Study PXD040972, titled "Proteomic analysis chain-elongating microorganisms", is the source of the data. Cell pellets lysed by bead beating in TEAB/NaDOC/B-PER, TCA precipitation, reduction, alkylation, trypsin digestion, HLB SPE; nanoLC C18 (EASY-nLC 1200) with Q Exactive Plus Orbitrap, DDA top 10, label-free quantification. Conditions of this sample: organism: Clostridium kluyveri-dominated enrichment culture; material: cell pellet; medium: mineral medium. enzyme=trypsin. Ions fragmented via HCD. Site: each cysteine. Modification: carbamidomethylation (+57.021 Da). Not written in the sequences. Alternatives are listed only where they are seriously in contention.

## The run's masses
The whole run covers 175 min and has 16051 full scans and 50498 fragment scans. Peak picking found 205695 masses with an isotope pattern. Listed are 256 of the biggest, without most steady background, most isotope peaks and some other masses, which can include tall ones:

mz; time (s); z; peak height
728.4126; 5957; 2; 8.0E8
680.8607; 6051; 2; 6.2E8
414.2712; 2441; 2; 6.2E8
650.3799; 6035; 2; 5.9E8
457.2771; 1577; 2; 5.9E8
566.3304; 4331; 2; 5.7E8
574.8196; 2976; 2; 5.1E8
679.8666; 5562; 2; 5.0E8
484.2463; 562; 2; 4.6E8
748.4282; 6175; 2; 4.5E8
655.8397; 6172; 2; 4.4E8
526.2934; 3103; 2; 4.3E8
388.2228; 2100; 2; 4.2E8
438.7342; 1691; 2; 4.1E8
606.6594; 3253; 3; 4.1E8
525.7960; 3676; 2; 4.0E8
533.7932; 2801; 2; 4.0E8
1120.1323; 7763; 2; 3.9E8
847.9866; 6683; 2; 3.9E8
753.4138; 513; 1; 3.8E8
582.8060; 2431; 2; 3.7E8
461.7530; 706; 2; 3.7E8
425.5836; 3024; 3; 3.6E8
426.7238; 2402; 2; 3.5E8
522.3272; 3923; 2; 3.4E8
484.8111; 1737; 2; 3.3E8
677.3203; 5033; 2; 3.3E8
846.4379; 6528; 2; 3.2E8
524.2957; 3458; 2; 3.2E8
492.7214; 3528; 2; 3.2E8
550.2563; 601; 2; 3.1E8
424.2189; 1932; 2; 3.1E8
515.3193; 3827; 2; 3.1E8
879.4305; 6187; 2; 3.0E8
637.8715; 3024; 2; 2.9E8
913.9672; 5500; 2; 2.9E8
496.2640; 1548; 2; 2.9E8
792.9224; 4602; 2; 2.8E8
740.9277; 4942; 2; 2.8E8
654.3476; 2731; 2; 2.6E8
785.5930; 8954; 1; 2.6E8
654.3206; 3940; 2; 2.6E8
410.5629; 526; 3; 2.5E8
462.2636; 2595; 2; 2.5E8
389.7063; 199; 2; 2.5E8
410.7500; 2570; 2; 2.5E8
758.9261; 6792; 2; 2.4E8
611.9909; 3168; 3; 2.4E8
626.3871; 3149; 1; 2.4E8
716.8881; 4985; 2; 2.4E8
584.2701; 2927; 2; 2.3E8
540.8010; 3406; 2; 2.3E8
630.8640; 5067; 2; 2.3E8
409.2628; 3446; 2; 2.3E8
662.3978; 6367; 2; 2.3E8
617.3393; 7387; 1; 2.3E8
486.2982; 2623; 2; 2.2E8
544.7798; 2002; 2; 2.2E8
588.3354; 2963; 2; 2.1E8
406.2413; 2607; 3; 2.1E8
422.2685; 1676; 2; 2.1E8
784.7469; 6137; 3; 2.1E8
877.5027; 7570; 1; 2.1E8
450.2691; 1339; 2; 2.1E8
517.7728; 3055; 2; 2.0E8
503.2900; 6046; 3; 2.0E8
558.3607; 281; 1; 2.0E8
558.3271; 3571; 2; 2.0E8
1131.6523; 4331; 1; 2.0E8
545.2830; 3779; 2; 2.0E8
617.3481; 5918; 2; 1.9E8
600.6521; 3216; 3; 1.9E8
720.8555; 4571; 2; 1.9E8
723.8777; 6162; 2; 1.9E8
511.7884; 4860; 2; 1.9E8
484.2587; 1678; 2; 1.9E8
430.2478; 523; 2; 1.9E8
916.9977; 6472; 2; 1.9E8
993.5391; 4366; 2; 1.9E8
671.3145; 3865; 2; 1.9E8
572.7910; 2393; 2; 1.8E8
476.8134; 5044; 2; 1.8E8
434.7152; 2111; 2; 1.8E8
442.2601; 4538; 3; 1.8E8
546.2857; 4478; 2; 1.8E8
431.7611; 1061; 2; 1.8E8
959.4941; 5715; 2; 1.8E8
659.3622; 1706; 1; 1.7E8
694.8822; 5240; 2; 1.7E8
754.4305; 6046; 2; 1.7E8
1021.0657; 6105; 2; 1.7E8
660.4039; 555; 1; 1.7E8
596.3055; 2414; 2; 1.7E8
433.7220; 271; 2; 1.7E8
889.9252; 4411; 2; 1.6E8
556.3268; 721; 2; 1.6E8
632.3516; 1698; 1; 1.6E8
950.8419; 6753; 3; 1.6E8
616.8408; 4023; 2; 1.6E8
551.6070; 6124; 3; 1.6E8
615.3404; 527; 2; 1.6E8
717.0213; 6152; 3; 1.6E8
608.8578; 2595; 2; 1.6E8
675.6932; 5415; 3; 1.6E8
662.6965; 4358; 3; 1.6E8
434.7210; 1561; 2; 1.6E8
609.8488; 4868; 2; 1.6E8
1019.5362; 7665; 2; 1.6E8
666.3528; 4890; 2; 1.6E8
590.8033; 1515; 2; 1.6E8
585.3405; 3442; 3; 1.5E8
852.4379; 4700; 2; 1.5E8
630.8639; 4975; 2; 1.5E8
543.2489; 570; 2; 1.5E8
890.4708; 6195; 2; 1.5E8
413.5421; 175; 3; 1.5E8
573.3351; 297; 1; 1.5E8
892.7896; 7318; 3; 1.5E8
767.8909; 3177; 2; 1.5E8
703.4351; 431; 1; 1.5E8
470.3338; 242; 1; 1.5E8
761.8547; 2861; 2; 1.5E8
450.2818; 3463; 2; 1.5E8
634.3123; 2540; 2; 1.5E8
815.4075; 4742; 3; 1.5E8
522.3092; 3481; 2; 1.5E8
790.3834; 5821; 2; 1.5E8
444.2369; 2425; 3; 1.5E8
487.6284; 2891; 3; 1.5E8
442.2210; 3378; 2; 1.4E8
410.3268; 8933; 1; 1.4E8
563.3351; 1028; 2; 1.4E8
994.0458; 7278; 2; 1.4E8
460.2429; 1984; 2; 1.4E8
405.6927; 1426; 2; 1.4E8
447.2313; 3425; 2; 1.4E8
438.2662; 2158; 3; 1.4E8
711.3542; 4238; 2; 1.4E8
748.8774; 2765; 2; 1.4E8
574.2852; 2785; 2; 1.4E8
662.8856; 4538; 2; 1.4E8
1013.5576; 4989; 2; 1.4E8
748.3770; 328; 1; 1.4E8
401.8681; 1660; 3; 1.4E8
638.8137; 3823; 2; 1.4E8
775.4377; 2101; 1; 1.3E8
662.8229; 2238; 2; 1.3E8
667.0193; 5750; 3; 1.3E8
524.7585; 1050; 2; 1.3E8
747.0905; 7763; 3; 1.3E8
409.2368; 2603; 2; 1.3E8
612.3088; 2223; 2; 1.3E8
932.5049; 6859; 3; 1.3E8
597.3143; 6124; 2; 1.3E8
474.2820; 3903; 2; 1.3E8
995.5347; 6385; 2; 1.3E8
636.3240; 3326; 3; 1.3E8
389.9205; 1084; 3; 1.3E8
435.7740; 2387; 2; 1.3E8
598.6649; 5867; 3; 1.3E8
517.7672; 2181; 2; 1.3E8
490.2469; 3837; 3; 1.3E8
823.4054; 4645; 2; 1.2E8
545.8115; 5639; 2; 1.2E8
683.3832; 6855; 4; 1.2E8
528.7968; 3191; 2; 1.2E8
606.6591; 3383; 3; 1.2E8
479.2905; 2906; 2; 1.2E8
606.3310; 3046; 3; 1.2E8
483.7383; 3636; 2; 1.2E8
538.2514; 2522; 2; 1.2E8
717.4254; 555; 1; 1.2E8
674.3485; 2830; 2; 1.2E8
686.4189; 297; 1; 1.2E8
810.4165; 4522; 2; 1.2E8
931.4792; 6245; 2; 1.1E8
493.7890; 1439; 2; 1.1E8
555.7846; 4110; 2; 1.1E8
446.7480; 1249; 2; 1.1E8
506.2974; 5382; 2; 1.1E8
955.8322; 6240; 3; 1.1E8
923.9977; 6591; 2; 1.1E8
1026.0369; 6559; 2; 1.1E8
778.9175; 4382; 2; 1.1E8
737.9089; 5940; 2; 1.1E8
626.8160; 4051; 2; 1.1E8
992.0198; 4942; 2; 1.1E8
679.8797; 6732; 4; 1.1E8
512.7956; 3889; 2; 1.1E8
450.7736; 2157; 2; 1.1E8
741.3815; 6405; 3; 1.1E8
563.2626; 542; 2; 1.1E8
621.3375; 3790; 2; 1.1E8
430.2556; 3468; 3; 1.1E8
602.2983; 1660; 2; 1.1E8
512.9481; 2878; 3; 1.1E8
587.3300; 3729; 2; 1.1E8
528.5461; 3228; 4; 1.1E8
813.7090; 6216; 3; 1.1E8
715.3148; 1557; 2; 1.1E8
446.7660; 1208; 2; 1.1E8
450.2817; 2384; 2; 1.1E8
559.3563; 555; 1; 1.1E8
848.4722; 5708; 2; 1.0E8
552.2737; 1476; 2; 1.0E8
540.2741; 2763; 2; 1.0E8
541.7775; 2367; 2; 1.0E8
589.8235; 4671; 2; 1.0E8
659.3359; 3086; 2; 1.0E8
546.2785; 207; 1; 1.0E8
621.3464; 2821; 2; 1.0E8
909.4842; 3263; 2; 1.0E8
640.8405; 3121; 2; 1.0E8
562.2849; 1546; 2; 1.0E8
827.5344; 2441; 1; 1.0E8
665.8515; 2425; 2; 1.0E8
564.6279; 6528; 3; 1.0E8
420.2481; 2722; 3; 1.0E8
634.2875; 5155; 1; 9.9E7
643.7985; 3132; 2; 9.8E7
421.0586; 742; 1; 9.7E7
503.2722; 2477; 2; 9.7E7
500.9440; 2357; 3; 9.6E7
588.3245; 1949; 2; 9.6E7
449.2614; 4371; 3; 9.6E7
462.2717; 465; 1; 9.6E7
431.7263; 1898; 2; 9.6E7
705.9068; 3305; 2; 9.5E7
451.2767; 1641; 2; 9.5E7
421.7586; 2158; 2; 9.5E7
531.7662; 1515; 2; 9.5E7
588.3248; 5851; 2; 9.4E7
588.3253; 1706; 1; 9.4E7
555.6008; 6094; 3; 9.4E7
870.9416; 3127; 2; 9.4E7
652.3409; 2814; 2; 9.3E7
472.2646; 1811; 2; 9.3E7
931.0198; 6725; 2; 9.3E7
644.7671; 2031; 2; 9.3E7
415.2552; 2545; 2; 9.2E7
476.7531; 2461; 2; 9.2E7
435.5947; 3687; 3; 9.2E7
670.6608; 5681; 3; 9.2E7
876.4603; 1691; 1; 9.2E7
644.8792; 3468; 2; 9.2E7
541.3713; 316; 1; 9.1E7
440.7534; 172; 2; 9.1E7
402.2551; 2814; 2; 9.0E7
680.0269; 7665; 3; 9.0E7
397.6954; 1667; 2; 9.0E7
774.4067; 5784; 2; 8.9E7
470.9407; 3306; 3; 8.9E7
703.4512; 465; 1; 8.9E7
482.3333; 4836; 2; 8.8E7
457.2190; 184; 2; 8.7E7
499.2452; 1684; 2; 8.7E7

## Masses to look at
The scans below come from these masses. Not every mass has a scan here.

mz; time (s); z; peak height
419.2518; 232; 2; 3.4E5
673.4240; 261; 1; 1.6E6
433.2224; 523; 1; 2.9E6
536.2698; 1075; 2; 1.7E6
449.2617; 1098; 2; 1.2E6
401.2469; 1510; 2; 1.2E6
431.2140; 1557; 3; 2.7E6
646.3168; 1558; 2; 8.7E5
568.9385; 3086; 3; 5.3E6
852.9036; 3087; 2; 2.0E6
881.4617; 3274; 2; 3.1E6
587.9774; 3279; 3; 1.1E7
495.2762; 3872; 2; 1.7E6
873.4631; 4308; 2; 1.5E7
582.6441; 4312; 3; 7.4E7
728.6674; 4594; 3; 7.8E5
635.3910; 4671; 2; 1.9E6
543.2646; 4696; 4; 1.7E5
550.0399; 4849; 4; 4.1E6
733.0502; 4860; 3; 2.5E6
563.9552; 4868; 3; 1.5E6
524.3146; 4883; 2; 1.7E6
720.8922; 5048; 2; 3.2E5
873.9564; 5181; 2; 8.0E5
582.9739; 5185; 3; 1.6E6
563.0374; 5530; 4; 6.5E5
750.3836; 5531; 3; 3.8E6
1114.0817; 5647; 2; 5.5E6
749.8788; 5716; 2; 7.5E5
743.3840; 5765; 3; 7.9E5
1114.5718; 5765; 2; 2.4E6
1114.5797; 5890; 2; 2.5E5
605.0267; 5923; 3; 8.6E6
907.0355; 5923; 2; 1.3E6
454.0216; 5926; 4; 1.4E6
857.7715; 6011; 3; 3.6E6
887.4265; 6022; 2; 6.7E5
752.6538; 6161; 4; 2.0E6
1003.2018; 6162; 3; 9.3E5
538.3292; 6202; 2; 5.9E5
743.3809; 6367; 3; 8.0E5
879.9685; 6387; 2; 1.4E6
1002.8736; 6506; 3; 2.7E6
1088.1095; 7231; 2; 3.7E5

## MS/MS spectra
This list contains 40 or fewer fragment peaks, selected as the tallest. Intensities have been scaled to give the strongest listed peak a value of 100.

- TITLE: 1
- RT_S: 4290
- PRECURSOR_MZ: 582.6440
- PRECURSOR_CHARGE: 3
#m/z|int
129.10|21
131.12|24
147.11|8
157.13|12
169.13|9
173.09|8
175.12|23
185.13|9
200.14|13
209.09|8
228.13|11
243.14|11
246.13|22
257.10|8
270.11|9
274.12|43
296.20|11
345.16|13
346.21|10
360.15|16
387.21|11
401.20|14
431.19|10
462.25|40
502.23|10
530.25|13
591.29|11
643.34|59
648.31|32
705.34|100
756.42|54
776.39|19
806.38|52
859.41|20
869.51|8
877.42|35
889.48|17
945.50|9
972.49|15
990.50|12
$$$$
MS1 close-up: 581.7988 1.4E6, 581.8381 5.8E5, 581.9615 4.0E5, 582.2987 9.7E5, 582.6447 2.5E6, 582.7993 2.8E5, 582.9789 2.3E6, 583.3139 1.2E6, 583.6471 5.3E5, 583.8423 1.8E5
Interpreted peaks: {"y1": 175.12, "y4": 462.25, "y5": 591.29, "y6": 648.31, "y8": 806.38, "y9": 877.42, "y10": 990.50, "b2": 243.14, "b5": 530.25, "b6": 643.34, "b7": 756.42, "b8": 869.51, "y9-H2O": 859.41, "y10-H2O": 972.49, "int(AL-CO)": 157.13, "int(TA)": 173.09, "int(AL)": 185.13, "int(DTAL)": 401.20}
Peptide: NKDTALILATGGEGMVR
How sure: very strong

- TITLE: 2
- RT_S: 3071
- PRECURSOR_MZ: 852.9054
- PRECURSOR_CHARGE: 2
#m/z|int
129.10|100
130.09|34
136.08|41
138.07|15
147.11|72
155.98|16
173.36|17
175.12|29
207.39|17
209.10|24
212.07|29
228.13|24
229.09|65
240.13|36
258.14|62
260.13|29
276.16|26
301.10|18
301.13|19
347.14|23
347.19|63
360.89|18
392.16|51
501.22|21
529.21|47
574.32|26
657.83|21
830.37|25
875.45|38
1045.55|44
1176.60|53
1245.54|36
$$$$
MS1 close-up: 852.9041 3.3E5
Interpreted peaks: {"y1": 147.11, "y2": 276.16, "y3": 347.19, "y5": 574.32, "y8": 875.45, "y10": 1045.55, "y11": 1176.60, "b2": 229.09, "b3": 392.16, "b4": 529.21, "b7": 830.37, "b11": 1245.54, "y1-H2O": 129.10, "y1-NH3": 130.09, "y2-H2O": 258.14, "b2-NH3": 212.07, "a4": 501.22, "int(NI)": 228.13, "int(YH)": 301.13, "immonium Y": 136.08}
Peptide: NNYHMGITAENIAEK
How sure: very strong

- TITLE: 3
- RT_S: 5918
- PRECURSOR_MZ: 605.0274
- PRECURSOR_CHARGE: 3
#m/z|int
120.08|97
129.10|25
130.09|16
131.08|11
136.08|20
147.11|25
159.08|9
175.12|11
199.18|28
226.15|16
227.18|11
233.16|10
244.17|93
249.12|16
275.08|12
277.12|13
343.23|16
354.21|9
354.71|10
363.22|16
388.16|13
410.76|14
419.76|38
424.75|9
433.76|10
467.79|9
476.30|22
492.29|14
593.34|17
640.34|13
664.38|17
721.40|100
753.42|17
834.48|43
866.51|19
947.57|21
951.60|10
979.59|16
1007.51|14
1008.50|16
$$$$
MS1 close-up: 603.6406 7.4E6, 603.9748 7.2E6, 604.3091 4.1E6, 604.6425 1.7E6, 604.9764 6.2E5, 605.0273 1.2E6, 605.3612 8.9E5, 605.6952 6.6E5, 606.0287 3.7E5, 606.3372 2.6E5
Interpreted peaks: {"y1": 175.12, "y4": 492.29, "y5": 593.34, "y6": 664.38, "y7": 721.40, "y8": 834.48, "y9": 947.57, "b5": 640.34, "b6": 753.42, "b7": 866.51, "b7++": 433.76, "b8": 979.59, "b7-H2O++": 424.75, "a8": 951.60, "int(IL-CO)": 199.18, "int(KP)": 226.15, "int(IL)": 227.18, "int(TF)": 249.12, "immonium F": 120.08}
Peptide: ERKPEILLIGATFIGR
How sure: very strong

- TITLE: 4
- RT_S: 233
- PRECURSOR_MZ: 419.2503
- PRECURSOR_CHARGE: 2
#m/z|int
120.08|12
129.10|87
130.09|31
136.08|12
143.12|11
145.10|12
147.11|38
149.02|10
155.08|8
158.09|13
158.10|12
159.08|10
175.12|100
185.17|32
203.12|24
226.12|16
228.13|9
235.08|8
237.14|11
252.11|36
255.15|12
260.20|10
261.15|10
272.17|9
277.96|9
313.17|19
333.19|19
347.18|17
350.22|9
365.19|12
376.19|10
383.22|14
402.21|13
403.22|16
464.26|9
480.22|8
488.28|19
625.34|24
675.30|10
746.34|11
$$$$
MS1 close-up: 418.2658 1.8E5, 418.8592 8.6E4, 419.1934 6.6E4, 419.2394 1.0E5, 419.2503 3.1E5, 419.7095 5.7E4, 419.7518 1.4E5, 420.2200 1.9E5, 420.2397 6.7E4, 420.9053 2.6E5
Interpreted peaks: {"y1": 147.11, "y2": 261.15, "y4": 488.28, "y5": 625.34, "y5++": 313.17, "b3": 350.22, "b4": 464.26, "y1-H2O": 129.10, "y1-NH3": 130.09, "a2": 185.17, "int(HNL)": 365.19}
Peptide: IVHNLNK
How sure: very strong

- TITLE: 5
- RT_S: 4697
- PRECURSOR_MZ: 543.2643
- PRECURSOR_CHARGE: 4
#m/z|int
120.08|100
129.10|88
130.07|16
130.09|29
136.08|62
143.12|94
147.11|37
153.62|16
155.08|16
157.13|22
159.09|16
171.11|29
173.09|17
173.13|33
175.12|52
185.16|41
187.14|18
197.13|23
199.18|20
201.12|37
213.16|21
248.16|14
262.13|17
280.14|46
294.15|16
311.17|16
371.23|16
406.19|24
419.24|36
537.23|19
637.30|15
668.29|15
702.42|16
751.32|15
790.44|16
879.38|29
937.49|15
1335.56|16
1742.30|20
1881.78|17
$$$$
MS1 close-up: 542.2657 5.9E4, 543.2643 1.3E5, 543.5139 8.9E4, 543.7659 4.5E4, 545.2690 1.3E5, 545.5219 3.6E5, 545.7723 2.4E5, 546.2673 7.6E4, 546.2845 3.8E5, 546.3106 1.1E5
Interpreted peaks: {"y1": 175.12, "y3": 406.19, "y4": 537.23, "y6": 751.32, "y7": 879.38, "y11": 1335.56, "b2": 171.11, "a2": 143.12, "int(AAH)": 280.14, "immonium F": 120.08}
Peptide: AVAAHALSIFGDHQDVMACR via the M+1 peak
How sure: strong

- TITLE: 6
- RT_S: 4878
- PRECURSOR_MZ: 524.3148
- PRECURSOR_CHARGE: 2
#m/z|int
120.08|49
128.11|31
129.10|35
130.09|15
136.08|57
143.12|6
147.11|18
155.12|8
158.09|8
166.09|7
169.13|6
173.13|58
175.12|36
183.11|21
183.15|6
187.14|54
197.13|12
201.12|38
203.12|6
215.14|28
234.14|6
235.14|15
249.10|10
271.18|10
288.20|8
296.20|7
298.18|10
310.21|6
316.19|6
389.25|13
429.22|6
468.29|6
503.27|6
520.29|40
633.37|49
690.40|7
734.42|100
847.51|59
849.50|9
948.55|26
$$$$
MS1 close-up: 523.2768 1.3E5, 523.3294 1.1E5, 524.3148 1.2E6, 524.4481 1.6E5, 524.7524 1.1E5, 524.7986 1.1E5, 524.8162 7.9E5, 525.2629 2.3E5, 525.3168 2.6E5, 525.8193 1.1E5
Interpreted peaks: {"y1": 175.12, "y2": 288.20, "y3": 389.25, "y4": 520.29, "y5": 633.37, "y6": 734.42, "y7": 847.51, "y8": 948.55, "b2": 201.12, "y1-NH3": 158.09, "y2-NH3": 271.18, "b2-H2O": 183.11, "b3-H2O": 296.20, "a2": 173.13, "int(TI-CO)": 187.14, "int(TI-H2O)": 197.13, "int(TI)": 215.14, "int(TIT-H2O)": 298.18, "int(TIT)": 316.19}
Peptide: VTITLMTIR
How sure: very strong

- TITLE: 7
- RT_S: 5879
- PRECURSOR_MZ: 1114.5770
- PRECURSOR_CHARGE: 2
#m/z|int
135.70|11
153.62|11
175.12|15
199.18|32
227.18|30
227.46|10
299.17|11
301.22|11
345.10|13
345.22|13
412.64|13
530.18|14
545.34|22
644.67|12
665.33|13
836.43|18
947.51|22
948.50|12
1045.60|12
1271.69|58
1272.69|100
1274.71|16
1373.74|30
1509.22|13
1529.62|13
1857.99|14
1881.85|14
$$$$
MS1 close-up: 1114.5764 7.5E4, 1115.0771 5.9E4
Interpreted peaks: {"y1": 175.12, "y3": 345.22, "y5": 545.34, "y9": 947.51, "y12": 1272.69, "y13": 1373.74, "b2": 227.18, "a2": 199.18, "int(IGQ)": 299.17, "int(DGGD)": 345.10}
Peptide: IIGQDGGDVTPEVSSIN(+0.98)TVGLR
How sure: strong

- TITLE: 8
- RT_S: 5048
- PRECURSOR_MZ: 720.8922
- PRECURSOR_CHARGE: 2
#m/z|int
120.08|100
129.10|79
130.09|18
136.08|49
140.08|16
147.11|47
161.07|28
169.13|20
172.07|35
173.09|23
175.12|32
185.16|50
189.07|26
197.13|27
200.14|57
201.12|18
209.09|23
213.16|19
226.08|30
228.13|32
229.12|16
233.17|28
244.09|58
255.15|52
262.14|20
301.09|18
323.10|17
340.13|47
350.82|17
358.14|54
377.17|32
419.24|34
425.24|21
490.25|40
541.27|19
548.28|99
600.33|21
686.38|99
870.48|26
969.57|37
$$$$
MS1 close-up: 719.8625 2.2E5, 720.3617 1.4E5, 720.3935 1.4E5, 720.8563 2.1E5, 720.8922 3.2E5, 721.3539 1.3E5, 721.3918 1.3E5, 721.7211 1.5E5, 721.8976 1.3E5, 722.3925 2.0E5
Interpreted peaks: {"y1": 147.11, "y2": 262.14, "y3": 377.17, "y4": 490.25, "y6": 686.38, "y8": 870.48, "y9": 969.57, "b2": 244.09, "b3": 358.14, "y1-H2O": 129.10, "y1-NH3": 130.09, "b2-H2O": 226.08, "b3-H2O": 340.13, "int(PVID)": 425.24}
Peptide: ENNIVAIPVIDDK via the M+1 peak
How sure: very strong

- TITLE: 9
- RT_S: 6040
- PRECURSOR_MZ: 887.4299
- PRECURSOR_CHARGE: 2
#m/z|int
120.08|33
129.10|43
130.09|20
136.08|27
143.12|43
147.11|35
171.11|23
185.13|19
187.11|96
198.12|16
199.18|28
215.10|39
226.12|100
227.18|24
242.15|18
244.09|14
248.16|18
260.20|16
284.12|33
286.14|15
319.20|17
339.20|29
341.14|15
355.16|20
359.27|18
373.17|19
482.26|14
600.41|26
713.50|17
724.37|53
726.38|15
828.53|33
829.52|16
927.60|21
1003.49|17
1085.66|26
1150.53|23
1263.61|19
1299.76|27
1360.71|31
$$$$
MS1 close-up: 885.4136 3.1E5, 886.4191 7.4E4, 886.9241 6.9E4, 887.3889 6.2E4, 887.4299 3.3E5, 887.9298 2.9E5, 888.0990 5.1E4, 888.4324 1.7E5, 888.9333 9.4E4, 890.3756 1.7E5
Interpreted peaks: -
Peptide: unknown

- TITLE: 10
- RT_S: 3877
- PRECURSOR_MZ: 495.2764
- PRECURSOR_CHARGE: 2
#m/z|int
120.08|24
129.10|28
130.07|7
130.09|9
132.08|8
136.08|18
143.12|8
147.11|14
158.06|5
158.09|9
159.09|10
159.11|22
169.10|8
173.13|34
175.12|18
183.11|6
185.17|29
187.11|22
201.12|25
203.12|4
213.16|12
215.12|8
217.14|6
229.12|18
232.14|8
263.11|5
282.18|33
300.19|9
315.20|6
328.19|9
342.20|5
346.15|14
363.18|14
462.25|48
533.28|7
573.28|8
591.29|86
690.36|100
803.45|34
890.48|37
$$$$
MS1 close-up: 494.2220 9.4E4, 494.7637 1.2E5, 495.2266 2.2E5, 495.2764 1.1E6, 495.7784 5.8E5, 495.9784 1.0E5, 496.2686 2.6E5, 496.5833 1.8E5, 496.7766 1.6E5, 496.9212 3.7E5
Interpreted peaks: {"y1": 175.12, "y2": 232.14, "y3": 363.18, "y4": 462.25, "y5": 591.29, "y6": 690.36, "y7": 803.45, "y8": 890.48, "b2": 187.11, "b3": 300.19, "y1-NH3": 158.09, "y2-NH3": 215.12, "y3-NH3": 346.15, "y5-H2O": 573.28, "b2-H2O": 169.10, "b3-H2O": 282.18, "a2": 159.11, "int(SI-CO)": 173.13, "int(SI-H2O)": 183.11, "int(IV-CO)": 185.17, "int(SI)": 201.12, "int(IV)": 213.16, "int(VE)": 229.12, "int(VEV)": 328.19, "int(IVE)": 342.20}
Peptide: VSIVEVMGR
How sure: very strong

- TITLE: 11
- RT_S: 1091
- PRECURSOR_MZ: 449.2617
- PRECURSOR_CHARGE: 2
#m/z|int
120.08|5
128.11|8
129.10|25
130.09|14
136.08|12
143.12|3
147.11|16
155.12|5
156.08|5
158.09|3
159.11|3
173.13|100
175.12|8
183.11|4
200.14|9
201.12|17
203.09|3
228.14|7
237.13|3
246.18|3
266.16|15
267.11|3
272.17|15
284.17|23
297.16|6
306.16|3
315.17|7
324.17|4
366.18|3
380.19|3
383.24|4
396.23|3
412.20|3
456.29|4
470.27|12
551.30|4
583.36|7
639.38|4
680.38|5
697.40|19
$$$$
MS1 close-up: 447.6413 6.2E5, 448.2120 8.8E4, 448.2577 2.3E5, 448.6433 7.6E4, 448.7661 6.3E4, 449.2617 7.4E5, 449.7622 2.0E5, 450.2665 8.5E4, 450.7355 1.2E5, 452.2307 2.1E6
Interpreted peaks: {"y1": 147.11, "y2": 284.17, "y3": 383.24, "y4": 470.27, "y5": 583.36, "y6": 697.40, "b2": 201.12, "b3": 315.17, "y1-H2O": 129.10, "y1-NH3": 130.09, "y2-H2O": 266.16, "y6-NH3": 680.38, "b2-H2O": 183.11, "b3-H2O": 297.16, "a2": 173.13, "int(IN-CO)": 200.14, "int(IN)": 228.14, "int(VH)": 237.13, "int(SVH-H2O)": 306.16, "int(SVH)": 324.17}
Peptide: SINISVHK
How sure: strong

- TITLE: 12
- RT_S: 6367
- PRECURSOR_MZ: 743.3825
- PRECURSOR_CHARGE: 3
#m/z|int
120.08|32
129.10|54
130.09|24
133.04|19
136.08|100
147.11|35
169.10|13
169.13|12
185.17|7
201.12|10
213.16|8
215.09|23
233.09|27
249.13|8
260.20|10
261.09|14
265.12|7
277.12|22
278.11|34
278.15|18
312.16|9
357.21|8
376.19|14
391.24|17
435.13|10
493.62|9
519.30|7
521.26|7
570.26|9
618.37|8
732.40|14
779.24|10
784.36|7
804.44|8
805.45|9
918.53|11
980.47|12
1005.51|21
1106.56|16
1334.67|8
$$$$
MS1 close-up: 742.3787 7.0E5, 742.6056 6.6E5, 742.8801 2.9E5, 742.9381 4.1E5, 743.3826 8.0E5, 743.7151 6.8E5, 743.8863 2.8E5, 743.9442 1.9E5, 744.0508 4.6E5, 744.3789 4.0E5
Interpreted peaks: {"y1": 147.11, "y2": 260.20, "y3": 391.24, "y4": 519.30, "y5": 618.37, "y6": 732.40, "y9": 1005.51, "y10": 1106.56, "y12": 1334.67, "b2": 278.11, "y1-H2O": 129.10, "y1-NH3": 130.09, "b2-NH3": 261.09, "int(VI-CO)": 185.17, "int(VI)": 213.16, "int(FE-CO)": 249.13, "int(FE)": 277.12, "int(IKD)": 357.21, "int(FEV)": 376.19, "immonium F": 120.08, "immonium Y": 136.08}
Peptide: YNFEVIKDITGSENVQMLK
How sure: very strong

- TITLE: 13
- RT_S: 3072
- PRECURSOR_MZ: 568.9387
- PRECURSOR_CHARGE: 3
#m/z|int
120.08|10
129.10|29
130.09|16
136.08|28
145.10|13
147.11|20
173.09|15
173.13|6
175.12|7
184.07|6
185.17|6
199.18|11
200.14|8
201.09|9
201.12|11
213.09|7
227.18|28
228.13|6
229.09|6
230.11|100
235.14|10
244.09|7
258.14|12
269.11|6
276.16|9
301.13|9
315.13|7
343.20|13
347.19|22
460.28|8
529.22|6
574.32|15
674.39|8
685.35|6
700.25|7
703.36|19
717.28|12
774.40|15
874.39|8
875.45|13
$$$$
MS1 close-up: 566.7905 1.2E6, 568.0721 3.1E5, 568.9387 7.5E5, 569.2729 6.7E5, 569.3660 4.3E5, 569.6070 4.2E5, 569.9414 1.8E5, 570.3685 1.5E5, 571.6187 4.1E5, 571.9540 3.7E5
Same neutral mass as scan 2, at another charge and at about the same time. Recurring here: that scan's b2, b4, y1, y2, y3, y5 and y8.
Interpreted peaks: {"y1": 147.11, "y2": 276.16, "y3": 347.19, "y4": 460.28, "y5": 574.32, "y6": 703.36, "y7": 774.40, "y8": 875.45, "b2": 229.09, "b4": 529.22, "b6": 717.28, "y1-H2O": 129.10, "y1-NH3": 130.09, "y2-H2O": 258.14, "y6-H2O": 685.35, "b6-NH3": 700.25, "int(AEN)": 315.13, "int(GITA)": 343.20, "immonium Y": 136.08}
Peptide: NNYHMGITAENIAEK
How sure: very strong

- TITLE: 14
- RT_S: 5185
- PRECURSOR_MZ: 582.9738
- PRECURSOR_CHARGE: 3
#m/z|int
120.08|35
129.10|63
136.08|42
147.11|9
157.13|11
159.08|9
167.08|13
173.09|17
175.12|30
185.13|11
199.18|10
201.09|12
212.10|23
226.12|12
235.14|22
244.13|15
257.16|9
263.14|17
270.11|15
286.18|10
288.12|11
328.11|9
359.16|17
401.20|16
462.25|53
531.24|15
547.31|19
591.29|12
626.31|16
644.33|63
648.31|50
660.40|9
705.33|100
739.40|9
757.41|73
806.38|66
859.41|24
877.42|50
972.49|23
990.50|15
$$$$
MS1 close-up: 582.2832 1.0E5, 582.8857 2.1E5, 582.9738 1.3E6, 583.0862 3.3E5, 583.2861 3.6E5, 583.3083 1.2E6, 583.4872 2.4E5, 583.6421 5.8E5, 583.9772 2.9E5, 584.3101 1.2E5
Against scan 1, the neutral mass is about 0.99 Da heavier. Shared peaks include that scan's y1, y4, y5, y6, y8, y9 and y10. Moved by the same mass: that scan's b2 to 244.13, b5 to 531.24, b6 to 644.33, b7 to 757.41.
Interpreted peaks: {"y1": 175.12, "y4": 462.25, "y5": 591.29, "y6": 648.31, "y7": 705.33, "y8": 806.38, "y9": 877.42, "y10": 990.50, "b2": 244.13, "b3": 359.16, "b5": 531.24, "b6": 644.33, "b7": 757.41, "y2-NH3": 257.16, "y9-H2O": 859.41, "y10-H2O": 972.49, "b2-H2O": 226.12, "b6-H2O": 626.31, "b7-H2O": 739.40, "int(AL-CO)": 157.13, "int(TG)": 159.08, "int(TA)": 173.09, "int(AL)": 185.13, "int(TAL)": 286.18, "int(DTAL)": 401.20}
Peptide: N(+0.98)KDTALILATGGEGMVR
How sure: strong

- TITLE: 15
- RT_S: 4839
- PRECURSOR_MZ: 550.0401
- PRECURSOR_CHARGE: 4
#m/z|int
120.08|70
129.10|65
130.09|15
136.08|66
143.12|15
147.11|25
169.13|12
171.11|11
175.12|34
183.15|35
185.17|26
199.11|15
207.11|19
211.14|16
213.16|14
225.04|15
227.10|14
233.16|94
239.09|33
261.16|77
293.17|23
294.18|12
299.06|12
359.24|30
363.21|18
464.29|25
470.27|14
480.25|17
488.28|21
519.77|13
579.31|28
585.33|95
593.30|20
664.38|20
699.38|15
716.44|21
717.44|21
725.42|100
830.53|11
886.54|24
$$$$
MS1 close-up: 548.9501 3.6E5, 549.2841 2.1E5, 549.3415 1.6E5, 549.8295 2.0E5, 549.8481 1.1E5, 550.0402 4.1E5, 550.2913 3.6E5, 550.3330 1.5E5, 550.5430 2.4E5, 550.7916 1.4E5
Interpreted peaks: {"y1": 175.12, "y3": 359.24, "y4": 488.28, "y5": 585.33, "y5++": 293.17, "y6": 699.38, "b6": 664.38, "b10++": 519.77, "b11++": 593.30, "y4-H2O": 470.27, "b2-NH3": 211.14, "b4-NH3++": 199.11, "immonium F": 120.08, "immonium Y": 136.08}
Peptide: KVDAIHPGYGFLAENPELAR
How sure: strong

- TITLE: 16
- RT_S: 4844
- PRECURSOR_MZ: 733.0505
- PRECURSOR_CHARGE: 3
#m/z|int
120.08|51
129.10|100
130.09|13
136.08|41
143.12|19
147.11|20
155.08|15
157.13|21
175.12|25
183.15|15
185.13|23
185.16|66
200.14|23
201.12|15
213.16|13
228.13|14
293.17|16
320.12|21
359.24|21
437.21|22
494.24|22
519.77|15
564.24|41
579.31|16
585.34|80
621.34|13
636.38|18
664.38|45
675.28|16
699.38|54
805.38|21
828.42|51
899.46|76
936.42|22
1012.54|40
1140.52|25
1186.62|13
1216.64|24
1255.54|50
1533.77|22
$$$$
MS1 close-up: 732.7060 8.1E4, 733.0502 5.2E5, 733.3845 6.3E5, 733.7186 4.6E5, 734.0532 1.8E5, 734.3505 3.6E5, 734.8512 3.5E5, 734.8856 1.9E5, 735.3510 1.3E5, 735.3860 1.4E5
Same neutral mass as scan 15, in a different charge state and at about the same time. Recurring here: scan 15's b6, b10++, y1, y3, y5, y5++ and y6.
Interpreted peaks: {"y1": 175.12, "y3": 359.24, "y5": 585.34, "y5++": 293.17, "y6": 699.38, "y7": 828.42, "y8": 899.46, "y9": 1012.54, "y11": 1216.64, "y14": 1533.77, "b6": 664.38, "b10++": 519.77, "a6": 636.38, "int(PG)": 155.08, "int(AI-CO)": 157.13, "int(AI)": 185.13, "int(DAIH)": 437.21, "immonium F": 120.08, "immonium Y": 136.08}
Peptide: KVDAIHPGYGFLAENPELAR
How sure: very strong

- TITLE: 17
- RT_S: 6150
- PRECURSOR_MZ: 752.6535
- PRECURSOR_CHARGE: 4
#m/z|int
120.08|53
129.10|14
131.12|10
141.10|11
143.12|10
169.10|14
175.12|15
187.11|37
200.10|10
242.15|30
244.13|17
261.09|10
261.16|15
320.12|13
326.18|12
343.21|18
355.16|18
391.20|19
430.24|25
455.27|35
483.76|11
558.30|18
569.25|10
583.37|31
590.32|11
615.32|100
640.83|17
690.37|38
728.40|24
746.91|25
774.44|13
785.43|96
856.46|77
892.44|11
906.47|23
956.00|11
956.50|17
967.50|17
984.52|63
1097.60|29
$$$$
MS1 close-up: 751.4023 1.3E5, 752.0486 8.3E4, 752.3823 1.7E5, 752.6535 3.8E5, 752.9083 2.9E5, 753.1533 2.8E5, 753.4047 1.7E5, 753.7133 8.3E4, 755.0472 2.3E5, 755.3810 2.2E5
Interpreted peaks: {"y1": 175.12, "y3": 343.21, "y4": 430.24, "y5": 558.30, "y6": 615.32, "y7": 728.40, "y8": 785.43, "y9": 856.46, "y10": 984.52, "y11": 1097.60, "b11++": 640.83, "b12++": 690.37, "b13++": 746.91, "b16++": 906.47, "b17++": 956.00, "y3-NH3": 326.18, "y10-NH3": 967.50, "y10-H2O++": 483.76, "int(PA-CO)": 141.10, "int(PA)": 169.10, "int(QA)": 200.10, "int(QI)": 242.15, "int(FGN(+0.98))": 320.12, "int(PEQ)": 355.16, "immonium F": 120.08, "b17++ 13C": 956.50}
Peptide: RANVKPEQIDEVIFGN(+0.98)VIQAGLGQSPAR
How sure: strong

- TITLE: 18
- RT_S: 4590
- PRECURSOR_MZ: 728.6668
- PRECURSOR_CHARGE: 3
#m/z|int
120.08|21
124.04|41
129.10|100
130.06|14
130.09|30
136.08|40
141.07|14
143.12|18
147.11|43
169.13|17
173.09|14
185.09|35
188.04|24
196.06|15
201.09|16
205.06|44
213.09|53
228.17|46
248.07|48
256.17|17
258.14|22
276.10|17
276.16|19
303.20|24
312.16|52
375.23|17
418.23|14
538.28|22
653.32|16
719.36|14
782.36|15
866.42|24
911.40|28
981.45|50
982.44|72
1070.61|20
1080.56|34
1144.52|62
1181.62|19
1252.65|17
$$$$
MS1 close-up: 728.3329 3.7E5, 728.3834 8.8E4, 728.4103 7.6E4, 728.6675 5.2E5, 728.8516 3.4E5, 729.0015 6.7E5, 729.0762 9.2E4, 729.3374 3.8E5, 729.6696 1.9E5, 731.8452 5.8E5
Interpreted peaks: {"y1": 147.11, "y2": 276.16, "y3": 375.23, "y4": 538.28, "y5": 653.32, "y6": 782.36, "y7": 911.40, "y8": 982.44, "b2": 248.07, "y1-H2O": 129.10, "y1-NH3": 130.09, "y2-H2O": 258.14, "immonium Y": 136.08}
Peptide: SCIKDWGQGGLAEEDYVEK
How sure: very strong

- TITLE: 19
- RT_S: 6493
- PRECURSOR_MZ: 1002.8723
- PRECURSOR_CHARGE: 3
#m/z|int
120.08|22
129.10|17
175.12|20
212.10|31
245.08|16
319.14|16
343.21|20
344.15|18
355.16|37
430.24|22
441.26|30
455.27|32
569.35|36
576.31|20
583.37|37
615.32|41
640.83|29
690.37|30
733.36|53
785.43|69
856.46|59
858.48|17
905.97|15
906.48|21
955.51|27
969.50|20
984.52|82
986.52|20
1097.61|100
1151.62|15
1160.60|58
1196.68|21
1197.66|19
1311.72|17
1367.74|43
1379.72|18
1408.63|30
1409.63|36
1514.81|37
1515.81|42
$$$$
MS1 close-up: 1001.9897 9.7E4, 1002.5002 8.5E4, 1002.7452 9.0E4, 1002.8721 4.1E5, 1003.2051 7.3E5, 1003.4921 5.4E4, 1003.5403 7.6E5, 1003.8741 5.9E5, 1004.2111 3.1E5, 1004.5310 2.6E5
Against scan 17, the neutral mass is about 0.99 Da lighter. The peaks in common include scan 17's y1, y3, y4, y6, y8, y9, y10 and y11. Moved by the same mass, divided by the ion's charge: scan 17's b16++ to 905.97, b17++ to 955.51.
Interpreted peaks: {"y1": 175.12, "y3": 343.21, "y4": 430.24, "y6": 615.32, "y8": 785.43, "y9": 856.46, "y10": 984.52, "y11": 1097.61, "y12": 1196.68, "y14": 1367.74, "y15": 1514.81, "b4": 441.26, "b5": 569.35, "b10": 1151.62, "b10++": 576.31, "b11++": 640.83, "b12": 1379.72, "b12++": 690.37, "b16++": 905.97, "b17++": 955.51, "b8-NH3": 906.48, "int(DE)": 245.08, "int(FGN)": 319.14, "int(DEV)": 344.15, "int(PEQ)": 355.16, "immonium F": 120.08, "y15 13C": 1515.81}
Peptide: RANVKPEQIDEVIFGNVIQAGLGQSPAR
How sure: very strong

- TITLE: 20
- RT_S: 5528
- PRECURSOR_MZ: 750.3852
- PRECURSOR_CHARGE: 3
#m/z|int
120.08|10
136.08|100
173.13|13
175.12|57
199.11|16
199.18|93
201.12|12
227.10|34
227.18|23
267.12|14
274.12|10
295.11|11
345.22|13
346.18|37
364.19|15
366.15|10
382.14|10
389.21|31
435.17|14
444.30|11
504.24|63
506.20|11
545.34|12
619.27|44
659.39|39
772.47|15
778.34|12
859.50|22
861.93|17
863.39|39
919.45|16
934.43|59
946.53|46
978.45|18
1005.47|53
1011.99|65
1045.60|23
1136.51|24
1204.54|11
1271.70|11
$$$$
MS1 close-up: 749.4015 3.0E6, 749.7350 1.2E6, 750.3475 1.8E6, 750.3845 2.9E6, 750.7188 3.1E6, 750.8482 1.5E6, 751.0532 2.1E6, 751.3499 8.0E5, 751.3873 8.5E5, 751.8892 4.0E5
Against scan 7, the neutral mass is about 20.99 Da heavier. Shared peaks include scan 7's b2, y1, y3 and y5.
Interpreted peaks: {"y1": 175.12, "y3": 345.22, "y4": 444.30, "y5": 545.34, "y6": 659.39, "y7": 772.47, "y8": 859.50, "y9": 946.53, "y10": 1045.60, "y12": 1271.70, "y17++": 861.93, "y18++": 919.45, "y20++": 1011.99, "b2": 227.18, "b8": 778.34, "b10": 978.45, "b12": 1204.54, "a2": 199.18, "int(VT-CO)": 173.13, "int(TP)": 199.11, "int(VT)": 201.12, "int(PE)": 227.10}
Peptide: IIGQDGGDVTPEVSSINTVGLR and a sodium ion in place of a proton (+21.982 Da), position not fixed by the fragments
How sure: strong

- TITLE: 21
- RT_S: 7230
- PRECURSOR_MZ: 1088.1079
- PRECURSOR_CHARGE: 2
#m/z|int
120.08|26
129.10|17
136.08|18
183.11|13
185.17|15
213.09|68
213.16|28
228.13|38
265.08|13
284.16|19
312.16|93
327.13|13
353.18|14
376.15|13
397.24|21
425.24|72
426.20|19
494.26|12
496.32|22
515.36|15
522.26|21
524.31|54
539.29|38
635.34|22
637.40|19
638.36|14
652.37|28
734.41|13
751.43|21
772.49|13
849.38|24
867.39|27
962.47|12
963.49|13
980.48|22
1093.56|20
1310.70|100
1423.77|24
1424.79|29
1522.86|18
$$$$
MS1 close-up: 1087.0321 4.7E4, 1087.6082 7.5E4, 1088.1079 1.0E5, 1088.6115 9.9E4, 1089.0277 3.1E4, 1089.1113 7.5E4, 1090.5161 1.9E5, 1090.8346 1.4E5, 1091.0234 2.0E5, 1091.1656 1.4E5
Interpreted peaks: {"y5": 515.36, "y8": 772.49, "y12": 1310.70, "y13": 1423.77, "y14": 1522.86, "b2": 228.13, "b5": 539.29, "b6": 652.37, "b7": 751.43, "y1-H2O": 129.10, "b5-NH3": 522.26, "b6-NH3": 635.34, "b7-NH3": 734.41, "int(PDV)": 312.16, "int(NPD)": 327.13, "int(PDY)": 376.15, "int(PDVL)": 425.24, "int(NPDV)": 426.20, "int(PDVLV)": 524.31, "int(PDVLVI)": 637.40, "immonium Y": 136.08}
Peptide: LNPDVLVIPDYYGTVALIAK via the M+1 peak
How sure: strong

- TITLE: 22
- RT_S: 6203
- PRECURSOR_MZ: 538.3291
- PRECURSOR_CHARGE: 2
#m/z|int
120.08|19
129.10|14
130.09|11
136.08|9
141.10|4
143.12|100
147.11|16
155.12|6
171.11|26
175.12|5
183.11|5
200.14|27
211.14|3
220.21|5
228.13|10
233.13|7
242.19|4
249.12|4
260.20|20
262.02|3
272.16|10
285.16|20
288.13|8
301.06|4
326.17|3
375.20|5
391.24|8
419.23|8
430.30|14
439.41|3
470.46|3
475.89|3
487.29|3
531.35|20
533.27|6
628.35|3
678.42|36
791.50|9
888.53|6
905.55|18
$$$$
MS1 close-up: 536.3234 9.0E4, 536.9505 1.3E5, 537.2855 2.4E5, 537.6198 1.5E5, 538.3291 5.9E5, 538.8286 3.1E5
Interpreted peaks: {"y1": 147.11, "y2": 260.20, "y4": 430.30, "y5": 531.35, "y6": 678.42, "y7": 791.50, "y8": 905.55, "b2": 171.11, "b3": 285.16, "y1-H2O": 129.10, "y1-NH3": 130.09, "y2-H2O": 242.19, "y8-NH3": 888.53, "b6-H2O": 628.35, "a2": 143.12, "int(IN-CO)": 200.14, "int(IN)": 228.13, "int(FT)": 249.12, "int(TGI)": 272.16, "int(NLF)": 375.20, "int(LFTG)": 419.23, "immonium F": 120.08}
Peptide: GINLFTGILK
How sure: very strong

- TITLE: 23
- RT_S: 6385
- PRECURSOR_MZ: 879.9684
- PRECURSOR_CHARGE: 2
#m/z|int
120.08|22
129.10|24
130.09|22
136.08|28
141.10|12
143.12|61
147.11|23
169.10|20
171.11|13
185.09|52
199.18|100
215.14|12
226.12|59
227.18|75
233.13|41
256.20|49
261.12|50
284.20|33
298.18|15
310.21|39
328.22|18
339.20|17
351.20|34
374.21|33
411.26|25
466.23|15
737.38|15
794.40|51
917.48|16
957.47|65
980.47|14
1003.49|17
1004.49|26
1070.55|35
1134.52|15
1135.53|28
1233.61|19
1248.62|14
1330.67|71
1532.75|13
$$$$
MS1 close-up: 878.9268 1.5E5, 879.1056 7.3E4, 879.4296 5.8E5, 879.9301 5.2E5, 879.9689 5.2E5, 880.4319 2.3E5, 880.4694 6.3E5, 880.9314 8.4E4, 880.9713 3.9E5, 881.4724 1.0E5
Interpreted peaks: {"y1": 147.11, "y3": 351.20, "y4": 466.23, "y7": 737.38, "y8": 794.40, "y9": 957.47, "y10": 1070.55, "y11": 1233.61, "y12": 1330.67, "y14": 1532.75, "b2": 227.18, "b3": 328.22, "y1-H2O": 129.10, "y1-NH3": 130.09, "b3-H2O": 310.21, "b4-H2O": 411.26, "a2": 199.18, "int(LT)": 215.14, "int(PY-CO)": 233.13, "int(PY)": 261.12, "int(PYL)": 374.21, "immonium F": 120.08, "immonium Y": 136.08}
Peptide: ILTTPYLYGGTLDGFK
How sure: very strong

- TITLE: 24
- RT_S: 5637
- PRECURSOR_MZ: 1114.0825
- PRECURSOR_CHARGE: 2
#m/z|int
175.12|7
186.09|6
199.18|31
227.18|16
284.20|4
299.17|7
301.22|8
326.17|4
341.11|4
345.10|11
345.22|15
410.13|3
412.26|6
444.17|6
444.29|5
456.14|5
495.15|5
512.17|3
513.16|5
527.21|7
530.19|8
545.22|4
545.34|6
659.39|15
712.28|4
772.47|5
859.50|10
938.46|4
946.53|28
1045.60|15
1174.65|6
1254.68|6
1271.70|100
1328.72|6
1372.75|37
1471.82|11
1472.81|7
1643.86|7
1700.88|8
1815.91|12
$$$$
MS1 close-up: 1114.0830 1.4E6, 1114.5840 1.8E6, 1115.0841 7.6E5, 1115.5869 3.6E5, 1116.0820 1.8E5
Relative to scan 7, the neutral mass is about 0.99 Da lighter. The peaks in common include scan 7's b2, y1, y3 and y5. Moved by the same mass: scan 7's y9 to 946.53, y12 to 1271.70, y13 to 1372.75.
Interpreted peaks: {"y1": 175.12, "y3": 345.22, "y4": 444.29, "y5": 545.34, "y6": 659.39, "y7": 772.47, "y8": 859.50, "y9": 946.53, "y10": 1045.60, "y11": 1174.65, "y12": 1271.70, "y13": 1372.75, "y14": 1471.82, "y16": 1643.86, "y17": 1700.88, "y18": 1815.91, "b2": 227.18, "b3": 284.20, "b4": 412.26, "y12-NH3": 1254.68, "b10-H2O": 938.46, "a2": 199.18, "int(GQ)": 186.09, "int(IGQ)": 299.17, "int(PEV)": 326.17, "int(DGGD)": 345.10}
Peptide: IIGQDGGDVTPEVSSINTVGLR
How sure: very strong

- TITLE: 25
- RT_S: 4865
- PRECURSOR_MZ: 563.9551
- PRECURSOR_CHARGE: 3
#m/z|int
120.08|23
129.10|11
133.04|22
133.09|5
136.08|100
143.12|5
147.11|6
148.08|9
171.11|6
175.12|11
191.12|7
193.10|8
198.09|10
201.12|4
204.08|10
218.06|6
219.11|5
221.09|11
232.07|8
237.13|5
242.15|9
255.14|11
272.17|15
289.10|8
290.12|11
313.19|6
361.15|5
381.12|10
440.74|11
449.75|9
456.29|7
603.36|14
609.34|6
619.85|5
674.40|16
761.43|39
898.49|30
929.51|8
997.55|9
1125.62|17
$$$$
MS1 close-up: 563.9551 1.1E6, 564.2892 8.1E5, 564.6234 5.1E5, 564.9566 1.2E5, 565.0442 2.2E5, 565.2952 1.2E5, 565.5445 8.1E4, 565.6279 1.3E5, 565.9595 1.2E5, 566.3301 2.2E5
Interpreted peaks: {"y1": 175.12, "y2": 272.17, "y4": 456.29, "y5": 603.36, "y6": 674.40, "y7": 761.43, "y8": 898.49, "y8++": 449.75, "y9": 997.55, "y11": 1125.62, "y12++": 619.85, "b2": 221.09, "b3": 381.12, "y2-NH3": 255.14, "y8-H2O++": 440.74, "a2": 193.10, "int(LG-CO)": 143.12, "int(LG)": 171.11, "int(AF-CO)": 191.12, "int(CA-CO)": 204.08, "int(GC)": 218.06, "int(AF)": 219.11, "int(CA)": 232.07, "int(VH)": 237.13, "int(ALG)": 242.15, "int(GCA)": 289.10, "int(ALGA)": 313.19, "immonium F": 120.08, "immonium C(cam)": 133.04, "immonium Y": 136.08}
Peptide: YGCALGAVHSAFAIPR
How sure: very strong

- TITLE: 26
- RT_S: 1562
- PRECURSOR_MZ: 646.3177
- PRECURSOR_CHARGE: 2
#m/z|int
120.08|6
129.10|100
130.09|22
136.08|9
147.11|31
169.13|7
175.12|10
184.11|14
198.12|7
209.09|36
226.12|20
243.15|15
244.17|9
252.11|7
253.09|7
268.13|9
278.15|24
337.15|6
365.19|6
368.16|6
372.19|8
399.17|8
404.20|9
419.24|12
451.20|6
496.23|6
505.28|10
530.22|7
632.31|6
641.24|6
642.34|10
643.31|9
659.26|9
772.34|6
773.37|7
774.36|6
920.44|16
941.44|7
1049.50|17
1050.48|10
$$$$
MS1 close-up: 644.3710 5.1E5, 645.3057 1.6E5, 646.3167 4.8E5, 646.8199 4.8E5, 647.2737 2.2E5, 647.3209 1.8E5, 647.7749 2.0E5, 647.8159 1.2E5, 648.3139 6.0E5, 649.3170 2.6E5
Interpreted peaks: {"y1": 147.11, "y2": 278.15, "y4": 505.28, "y5": 642.34, "y6": 773.37, "y7": 920.44, "y8": 1049.50, "b2": 243.15, "b3": 372.19, "b7++": 451.20, "y1-H2O": 129.10, "y1-NH3": 130.09, "b2-NH3": 226.12, "int(HNI)": 365.19, "int(MHNI)": 496.23, "immonium F": 120.08}
Peptide: NKEFMHNIMK
How sure: very strong

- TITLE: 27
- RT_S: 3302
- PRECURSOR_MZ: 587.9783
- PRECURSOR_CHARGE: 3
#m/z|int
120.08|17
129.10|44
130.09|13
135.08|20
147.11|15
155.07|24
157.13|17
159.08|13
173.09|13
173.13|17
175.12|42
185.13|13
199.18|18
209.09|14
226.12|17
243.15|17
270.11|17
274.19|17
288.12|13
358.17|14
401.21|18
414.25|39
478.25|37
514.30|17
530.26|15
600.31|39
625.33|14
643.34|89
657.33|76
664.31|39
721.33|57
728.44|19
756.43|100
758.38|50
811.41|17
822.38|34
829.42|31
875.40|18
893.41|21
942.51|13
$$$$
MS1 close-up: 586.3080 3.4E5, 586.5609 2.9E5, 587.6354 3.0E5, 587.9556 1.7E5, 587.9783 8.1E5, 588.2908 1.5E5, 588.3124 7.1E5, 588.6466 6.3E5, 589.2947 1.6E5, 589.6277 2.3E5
Compared with scan 1, this peptide measures about 16.00 Da heavier. Recurring here: that scan's b2, b5, b6, b7 and y1. Moved by the same mass: that scan's y4 to 478.25, y6 to 664.31, y8 to 822.38, y9 to 893.41.
Interpreted peaks: {"y1": 175.12, "y2": 274.19, "y4": 478.25, "y6": 664.31, "y7": 721.33, "y8": 822.38, "y9": 893.41, "b2": 243.15, "b3": 358.17, "b5": 530.26, "b6": 643.34, "b7": 756.43, "y4-CH4SO": 414.25, "y6-CH4SO": 600.31, "y7-CH4SO": 657.33, "y8-CH4SO": 758.38, "y9-CH4SO": 829.42, "y9-H2O": 875.40, "y10-CH4SO": 942.51, "b2-NH3": 226.12, "b6-H2O": 625.33, "int(AL-CO)": 157.13, "int(TG)": 159.08, "int(TA)": 173.09, "int(AL)": 185.13, "int(DTA-H2O)": 270.11, "int(DTA)": 288.12, "int(DTAL)": 401.21}
Peptide: NKDTALILATGGEGM(+15.99)VR
How sure: very strong

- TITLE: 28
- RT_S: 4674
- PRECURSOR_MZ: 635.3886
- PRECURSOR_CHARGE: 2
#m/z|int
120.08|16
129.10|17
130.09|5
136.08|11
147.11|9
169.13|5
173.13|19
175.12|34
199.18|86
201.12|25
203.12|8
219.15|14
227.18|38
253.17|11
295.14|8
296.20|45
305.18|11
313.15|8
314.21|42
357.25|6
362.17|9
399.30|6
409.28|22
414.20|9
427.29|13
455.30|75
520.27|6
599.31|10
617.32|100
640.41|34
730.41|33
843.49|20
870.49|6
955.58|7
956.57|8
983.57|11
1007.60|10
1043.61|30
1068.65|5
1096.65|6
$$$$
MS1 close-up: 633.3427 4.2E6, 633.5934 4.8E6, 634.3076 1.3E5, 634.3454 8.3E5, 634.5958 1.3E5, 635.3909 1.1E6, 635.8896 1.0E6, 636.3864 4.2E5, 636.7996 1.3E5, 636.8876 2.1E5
Interpreted peaks: {"y1": 147.11, "y3": 305.18, "y5": 520.27, "y6": 617.32, "y7": 730.41, "y8": 843.49, "y9": 956.57, "y10": 1043.61, "b2": 227.18, "b3": 314.21, "b4": 427.29, "y1-H2O": 129.10, "y1-NH3": 130.09, "y6-H2O": 599.31, "b3-H2O": 296.20, "b4-H2O": 409.28, "a2": 199.18, "a4": 399.30, "int(IS-CO)": 173.13, "int(IS)": 201.12, "int(PSQ-H2O)": 295.14, "int(PSQ)": 313.15, "int(PSQT)": 414.20}
Peptide: IISIILPSQTGK
How sure: strong

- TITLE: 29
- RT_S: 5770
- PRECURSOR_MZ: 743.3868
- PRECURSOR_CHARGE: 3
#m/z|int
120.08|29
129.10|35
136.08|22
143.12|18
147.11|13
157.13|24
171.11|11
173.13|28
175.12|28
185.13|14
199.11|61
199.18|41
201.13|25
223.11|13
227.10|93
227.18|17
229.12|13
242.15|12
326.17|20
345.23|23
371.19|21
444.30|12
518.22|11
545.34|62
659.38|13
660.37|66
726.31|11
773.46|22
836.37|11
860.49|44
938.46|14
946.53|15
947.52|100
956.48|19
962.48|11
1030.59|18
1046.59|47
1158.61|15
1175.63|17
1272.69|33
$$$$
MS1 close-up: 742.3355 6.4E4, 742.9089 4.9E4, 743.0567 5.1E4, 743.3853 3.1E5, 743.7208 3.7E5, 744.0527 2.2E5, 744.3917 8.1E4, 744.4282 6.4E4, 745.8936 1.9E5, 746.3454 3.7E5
Same neutral mass as scan 7, in a different charge state, but 2 min earlier. Recurring here: scan 7's b2, y1, y3, y5, y9 and y12.
Interpreted peaks: {"y1": 175.12, "y3": 345.23, "y4": 444.30, "y5": 545.34, "y6": 660.37, "y7": 773.46, "y8": 860.49, "y9": 947.52, "y10": 1046.59, "y11": 1175.63, "y12": 1272.69, "b2": 227.18, "b10": 956.48, "y11-NH3": 1158.61, "b10-H2O": 938.46, "a2": 199.18, "int(IG-CO)": 143.12, "int(IG)": 171.11, "int(VT-CO)": 173.13, "int(TP)": 199.11, "int(VT)": 201.13, "int(PE)": 227.10, "int(EV)": 229.12, "int(PEV)": 326.17}
Peptide: IIGQDGGDVTPEVSSIN(+0.98)TVGLR
How sure: very strong

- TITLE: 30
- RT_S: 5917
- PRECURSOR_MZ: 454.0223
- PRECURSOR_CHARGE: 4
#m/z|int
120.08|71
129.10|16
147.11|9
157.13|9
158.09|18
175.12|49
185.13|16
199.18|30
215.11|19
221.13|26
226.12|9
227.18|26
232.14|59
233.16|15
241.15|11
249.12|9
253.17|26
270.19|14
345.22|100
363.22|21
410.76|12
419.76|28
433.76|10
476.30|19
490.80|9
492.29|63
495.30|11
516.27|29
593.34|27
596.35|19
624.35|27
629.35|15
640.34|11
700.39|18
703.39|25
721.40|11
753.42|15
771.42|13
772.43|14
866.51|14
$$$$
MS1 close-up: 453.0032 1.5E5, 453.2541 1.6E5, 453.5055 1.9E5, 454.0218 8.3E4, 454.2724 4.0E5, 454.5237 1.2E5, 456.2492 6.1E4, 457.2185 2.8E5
Same neutral mass as scan 3, in a different charge state and at about the same time. The peaks in common include that scan's b5, b6, b7, b7++, y1, y4, y5 and y7.
Interpreted peaks: {"y1": 175.12, "y2": 232.14, "y3": 345.22, "y4": 492.29, "y5": 593.34, "y7": 721.40, "b5": 640.34, "b6": 753.42, "b7": 866.51, "b7++": 433.76, "y1-NH3": 158.09, "y2-NH3": 215.11, "y7-H2O": 703.39, "int(IL-CO)": 199.18, "int(TF-CO)": 221.13, "int(IL)": 227.18, "int(TF)": 249.12, "immonium F": 120.08}
Peptide: ERKPEILLIGATFIGR
How sure: very strong

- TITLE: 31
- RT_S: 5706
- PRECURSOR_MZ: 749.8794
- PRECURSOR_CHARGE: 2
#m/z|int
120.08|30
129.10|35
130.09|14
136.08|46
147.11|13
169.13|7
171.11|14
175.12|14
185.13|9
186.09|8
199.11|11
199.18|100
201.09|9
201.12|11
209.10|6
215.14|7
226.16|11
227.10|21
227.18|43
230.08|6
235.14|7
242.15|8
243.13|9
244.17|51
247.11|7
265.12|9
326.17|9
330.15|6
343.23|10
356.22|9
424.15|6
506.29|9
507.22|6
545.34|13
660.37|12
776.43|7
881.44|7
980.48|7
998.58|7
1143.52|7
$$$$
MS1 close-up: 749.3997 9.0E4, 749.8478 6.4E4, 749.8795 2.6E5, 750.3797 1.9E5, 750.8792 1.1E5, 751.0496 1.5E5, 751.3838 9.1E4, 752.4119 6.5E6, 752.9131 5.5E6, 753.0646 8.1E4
Interpreted peaks: {"y1": 147.11, "y2": 244.17, "y3": 343.23, "y4": 506.29, "y8": 980.48, "y9": 1143.52, "b2": 227.18, "b3": 356.22, "y1-H2O": 129.10, "y1-NH3": 130.09, "y2-H2O": 226.16, "a2": 199.18, "int(IE-CO)": 215.14, "int(IE)": 243.13, "int(EYM)": 424.15, "immonium Y": 136.08}
Peptide: LIEYMEDVYVPK
How sure: very strong

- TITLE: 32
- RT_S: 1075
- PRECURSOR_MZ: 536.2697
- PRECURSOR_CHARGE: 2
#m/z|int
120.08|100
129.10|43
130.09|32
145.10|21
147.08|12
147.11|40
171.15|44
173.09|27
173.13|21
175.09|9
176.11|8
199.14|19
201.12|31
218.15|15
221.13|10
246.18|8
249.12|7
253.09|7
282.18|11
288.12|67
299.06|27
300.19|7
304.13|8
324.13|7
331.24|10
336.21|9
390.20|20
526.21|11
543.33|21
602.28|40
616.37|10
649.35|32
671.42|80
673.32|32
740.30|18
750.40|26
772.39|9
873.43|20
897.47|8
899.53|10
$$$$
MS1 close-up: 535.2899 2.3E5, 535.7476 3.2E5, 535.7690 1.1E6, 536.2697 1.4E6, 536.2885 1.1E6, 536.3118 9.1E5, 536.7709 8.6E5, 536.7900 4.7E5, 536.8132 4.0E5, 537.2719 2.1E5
Interpreted peaks: {"y1": 147.11, "y2": 218.15, "y3": 331.24, "y6": 616.37, "b5": 526.21, "b7": 740.30, "y1-H2O": 129.10, "y1-NH3": 130.09, "y2-NH3": 201.12, "a2": 175.09}
Peptide: MADHAVDIAK via the M+1 peak
How sure: very strong

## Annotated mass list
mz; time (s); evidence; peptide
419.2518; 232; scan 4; IVHNLNK
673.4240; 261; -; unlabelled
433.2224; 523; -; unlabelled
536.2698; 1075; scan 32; MADHAVDIAK via the M+1 peak
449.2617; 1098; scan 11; SINISVHK
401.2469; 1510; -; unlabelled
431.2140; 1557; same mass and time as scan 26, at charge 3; NKEFMHNIMK
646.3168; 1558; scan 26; NKEFMHNIMK
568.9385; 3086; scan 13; NNYHMGITAENIAEK
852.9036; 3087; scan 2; NNYHMGITAENIAEK
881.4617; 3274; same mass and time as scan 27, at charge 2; NKDTALILATGGEGM(+15.99)VR
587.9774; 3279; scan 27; NKDTALILATGGEGM(+15.99)VR
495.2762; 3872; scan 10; VSIVEVMGR
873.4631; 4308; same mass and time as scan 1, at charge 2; NKDTALILATGGEGMVR
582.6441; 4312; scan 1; NKDTALILATGGEGMVR
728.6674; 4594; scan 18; SCIKDWGQGGLAEEDYVEK
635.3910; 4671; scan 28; IISIILPSQTGK
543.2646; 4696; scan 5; AVAAHALSIFGDHQDVMACR via the M+1 peak
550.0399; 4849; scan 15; KVDAIHPGYGFLAENPELAR
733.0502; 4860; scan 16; KVDAIHPGYGFLAENPELAR
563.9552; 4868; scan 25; YGCALGAVHSAFAIPR
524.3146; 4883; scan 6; VTITLMTIR
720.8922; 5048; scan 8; ENNIVAIPVIDDK via the M+1 peak
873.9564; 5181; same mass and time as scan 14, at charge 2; N(+0.98)KDTALILATGGEGMVR
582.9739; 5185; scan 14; N(+0.98)KDTALILATGGEGMVR
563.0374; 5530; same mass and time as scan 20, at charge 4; IIGQDGGDVTPEVSSINTVGLR and a sodium ion in place of a proton (+21.982 Da), position not fixed by the fragments
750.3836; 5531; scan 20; IIGQDGGDVTPEVSSINTVGLR with a sodium ion in place of a proton (+21.982 Da) (unlocalised)
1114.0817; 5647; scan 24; IIGQDGGDVTPEVSSINTVGLR
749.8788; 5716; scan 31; LIEYMEDVYVPK
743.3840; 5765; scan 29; IIGQDGGDVTPEVSSIN(+0.98)TVGLR
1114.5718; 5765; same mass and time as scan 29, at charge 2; IIGQDGGDVTPEVSSIN(+0.98)TVGLR
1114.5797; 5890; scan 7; IIGQDGGDVTPEVSSIN(+0.98)TVGLR
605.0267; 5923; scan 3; ERKPEILLIGATFIGR
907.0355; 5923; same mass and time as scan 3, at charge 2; ERKPEILLIGATFIGR
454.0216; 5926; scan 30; ERKPEILLIGATFIGR
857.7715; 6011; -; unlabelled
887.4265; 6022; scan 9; unlabelled
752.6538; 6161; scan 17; RANVKPEQIDEVIFGN(+0.98)VIQAGLGQSPAR
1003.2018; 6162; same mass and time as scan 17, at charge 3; RANVKPEQIDEVIFGN(+0.98)VIQAGLGQSPAR
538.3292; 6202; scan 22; GINLFTGILK
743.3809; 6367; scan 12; YNFEVIKDITGSENVQMLK
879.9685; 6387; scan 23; ILTTPYLYGGTLDGFK
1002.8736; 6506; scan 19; RANVKPEQIDEVIFGNVIQAGLGQSPAR
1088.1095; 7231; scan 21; LNPDVLVIPDYYGTVALIAK via the M+1 peak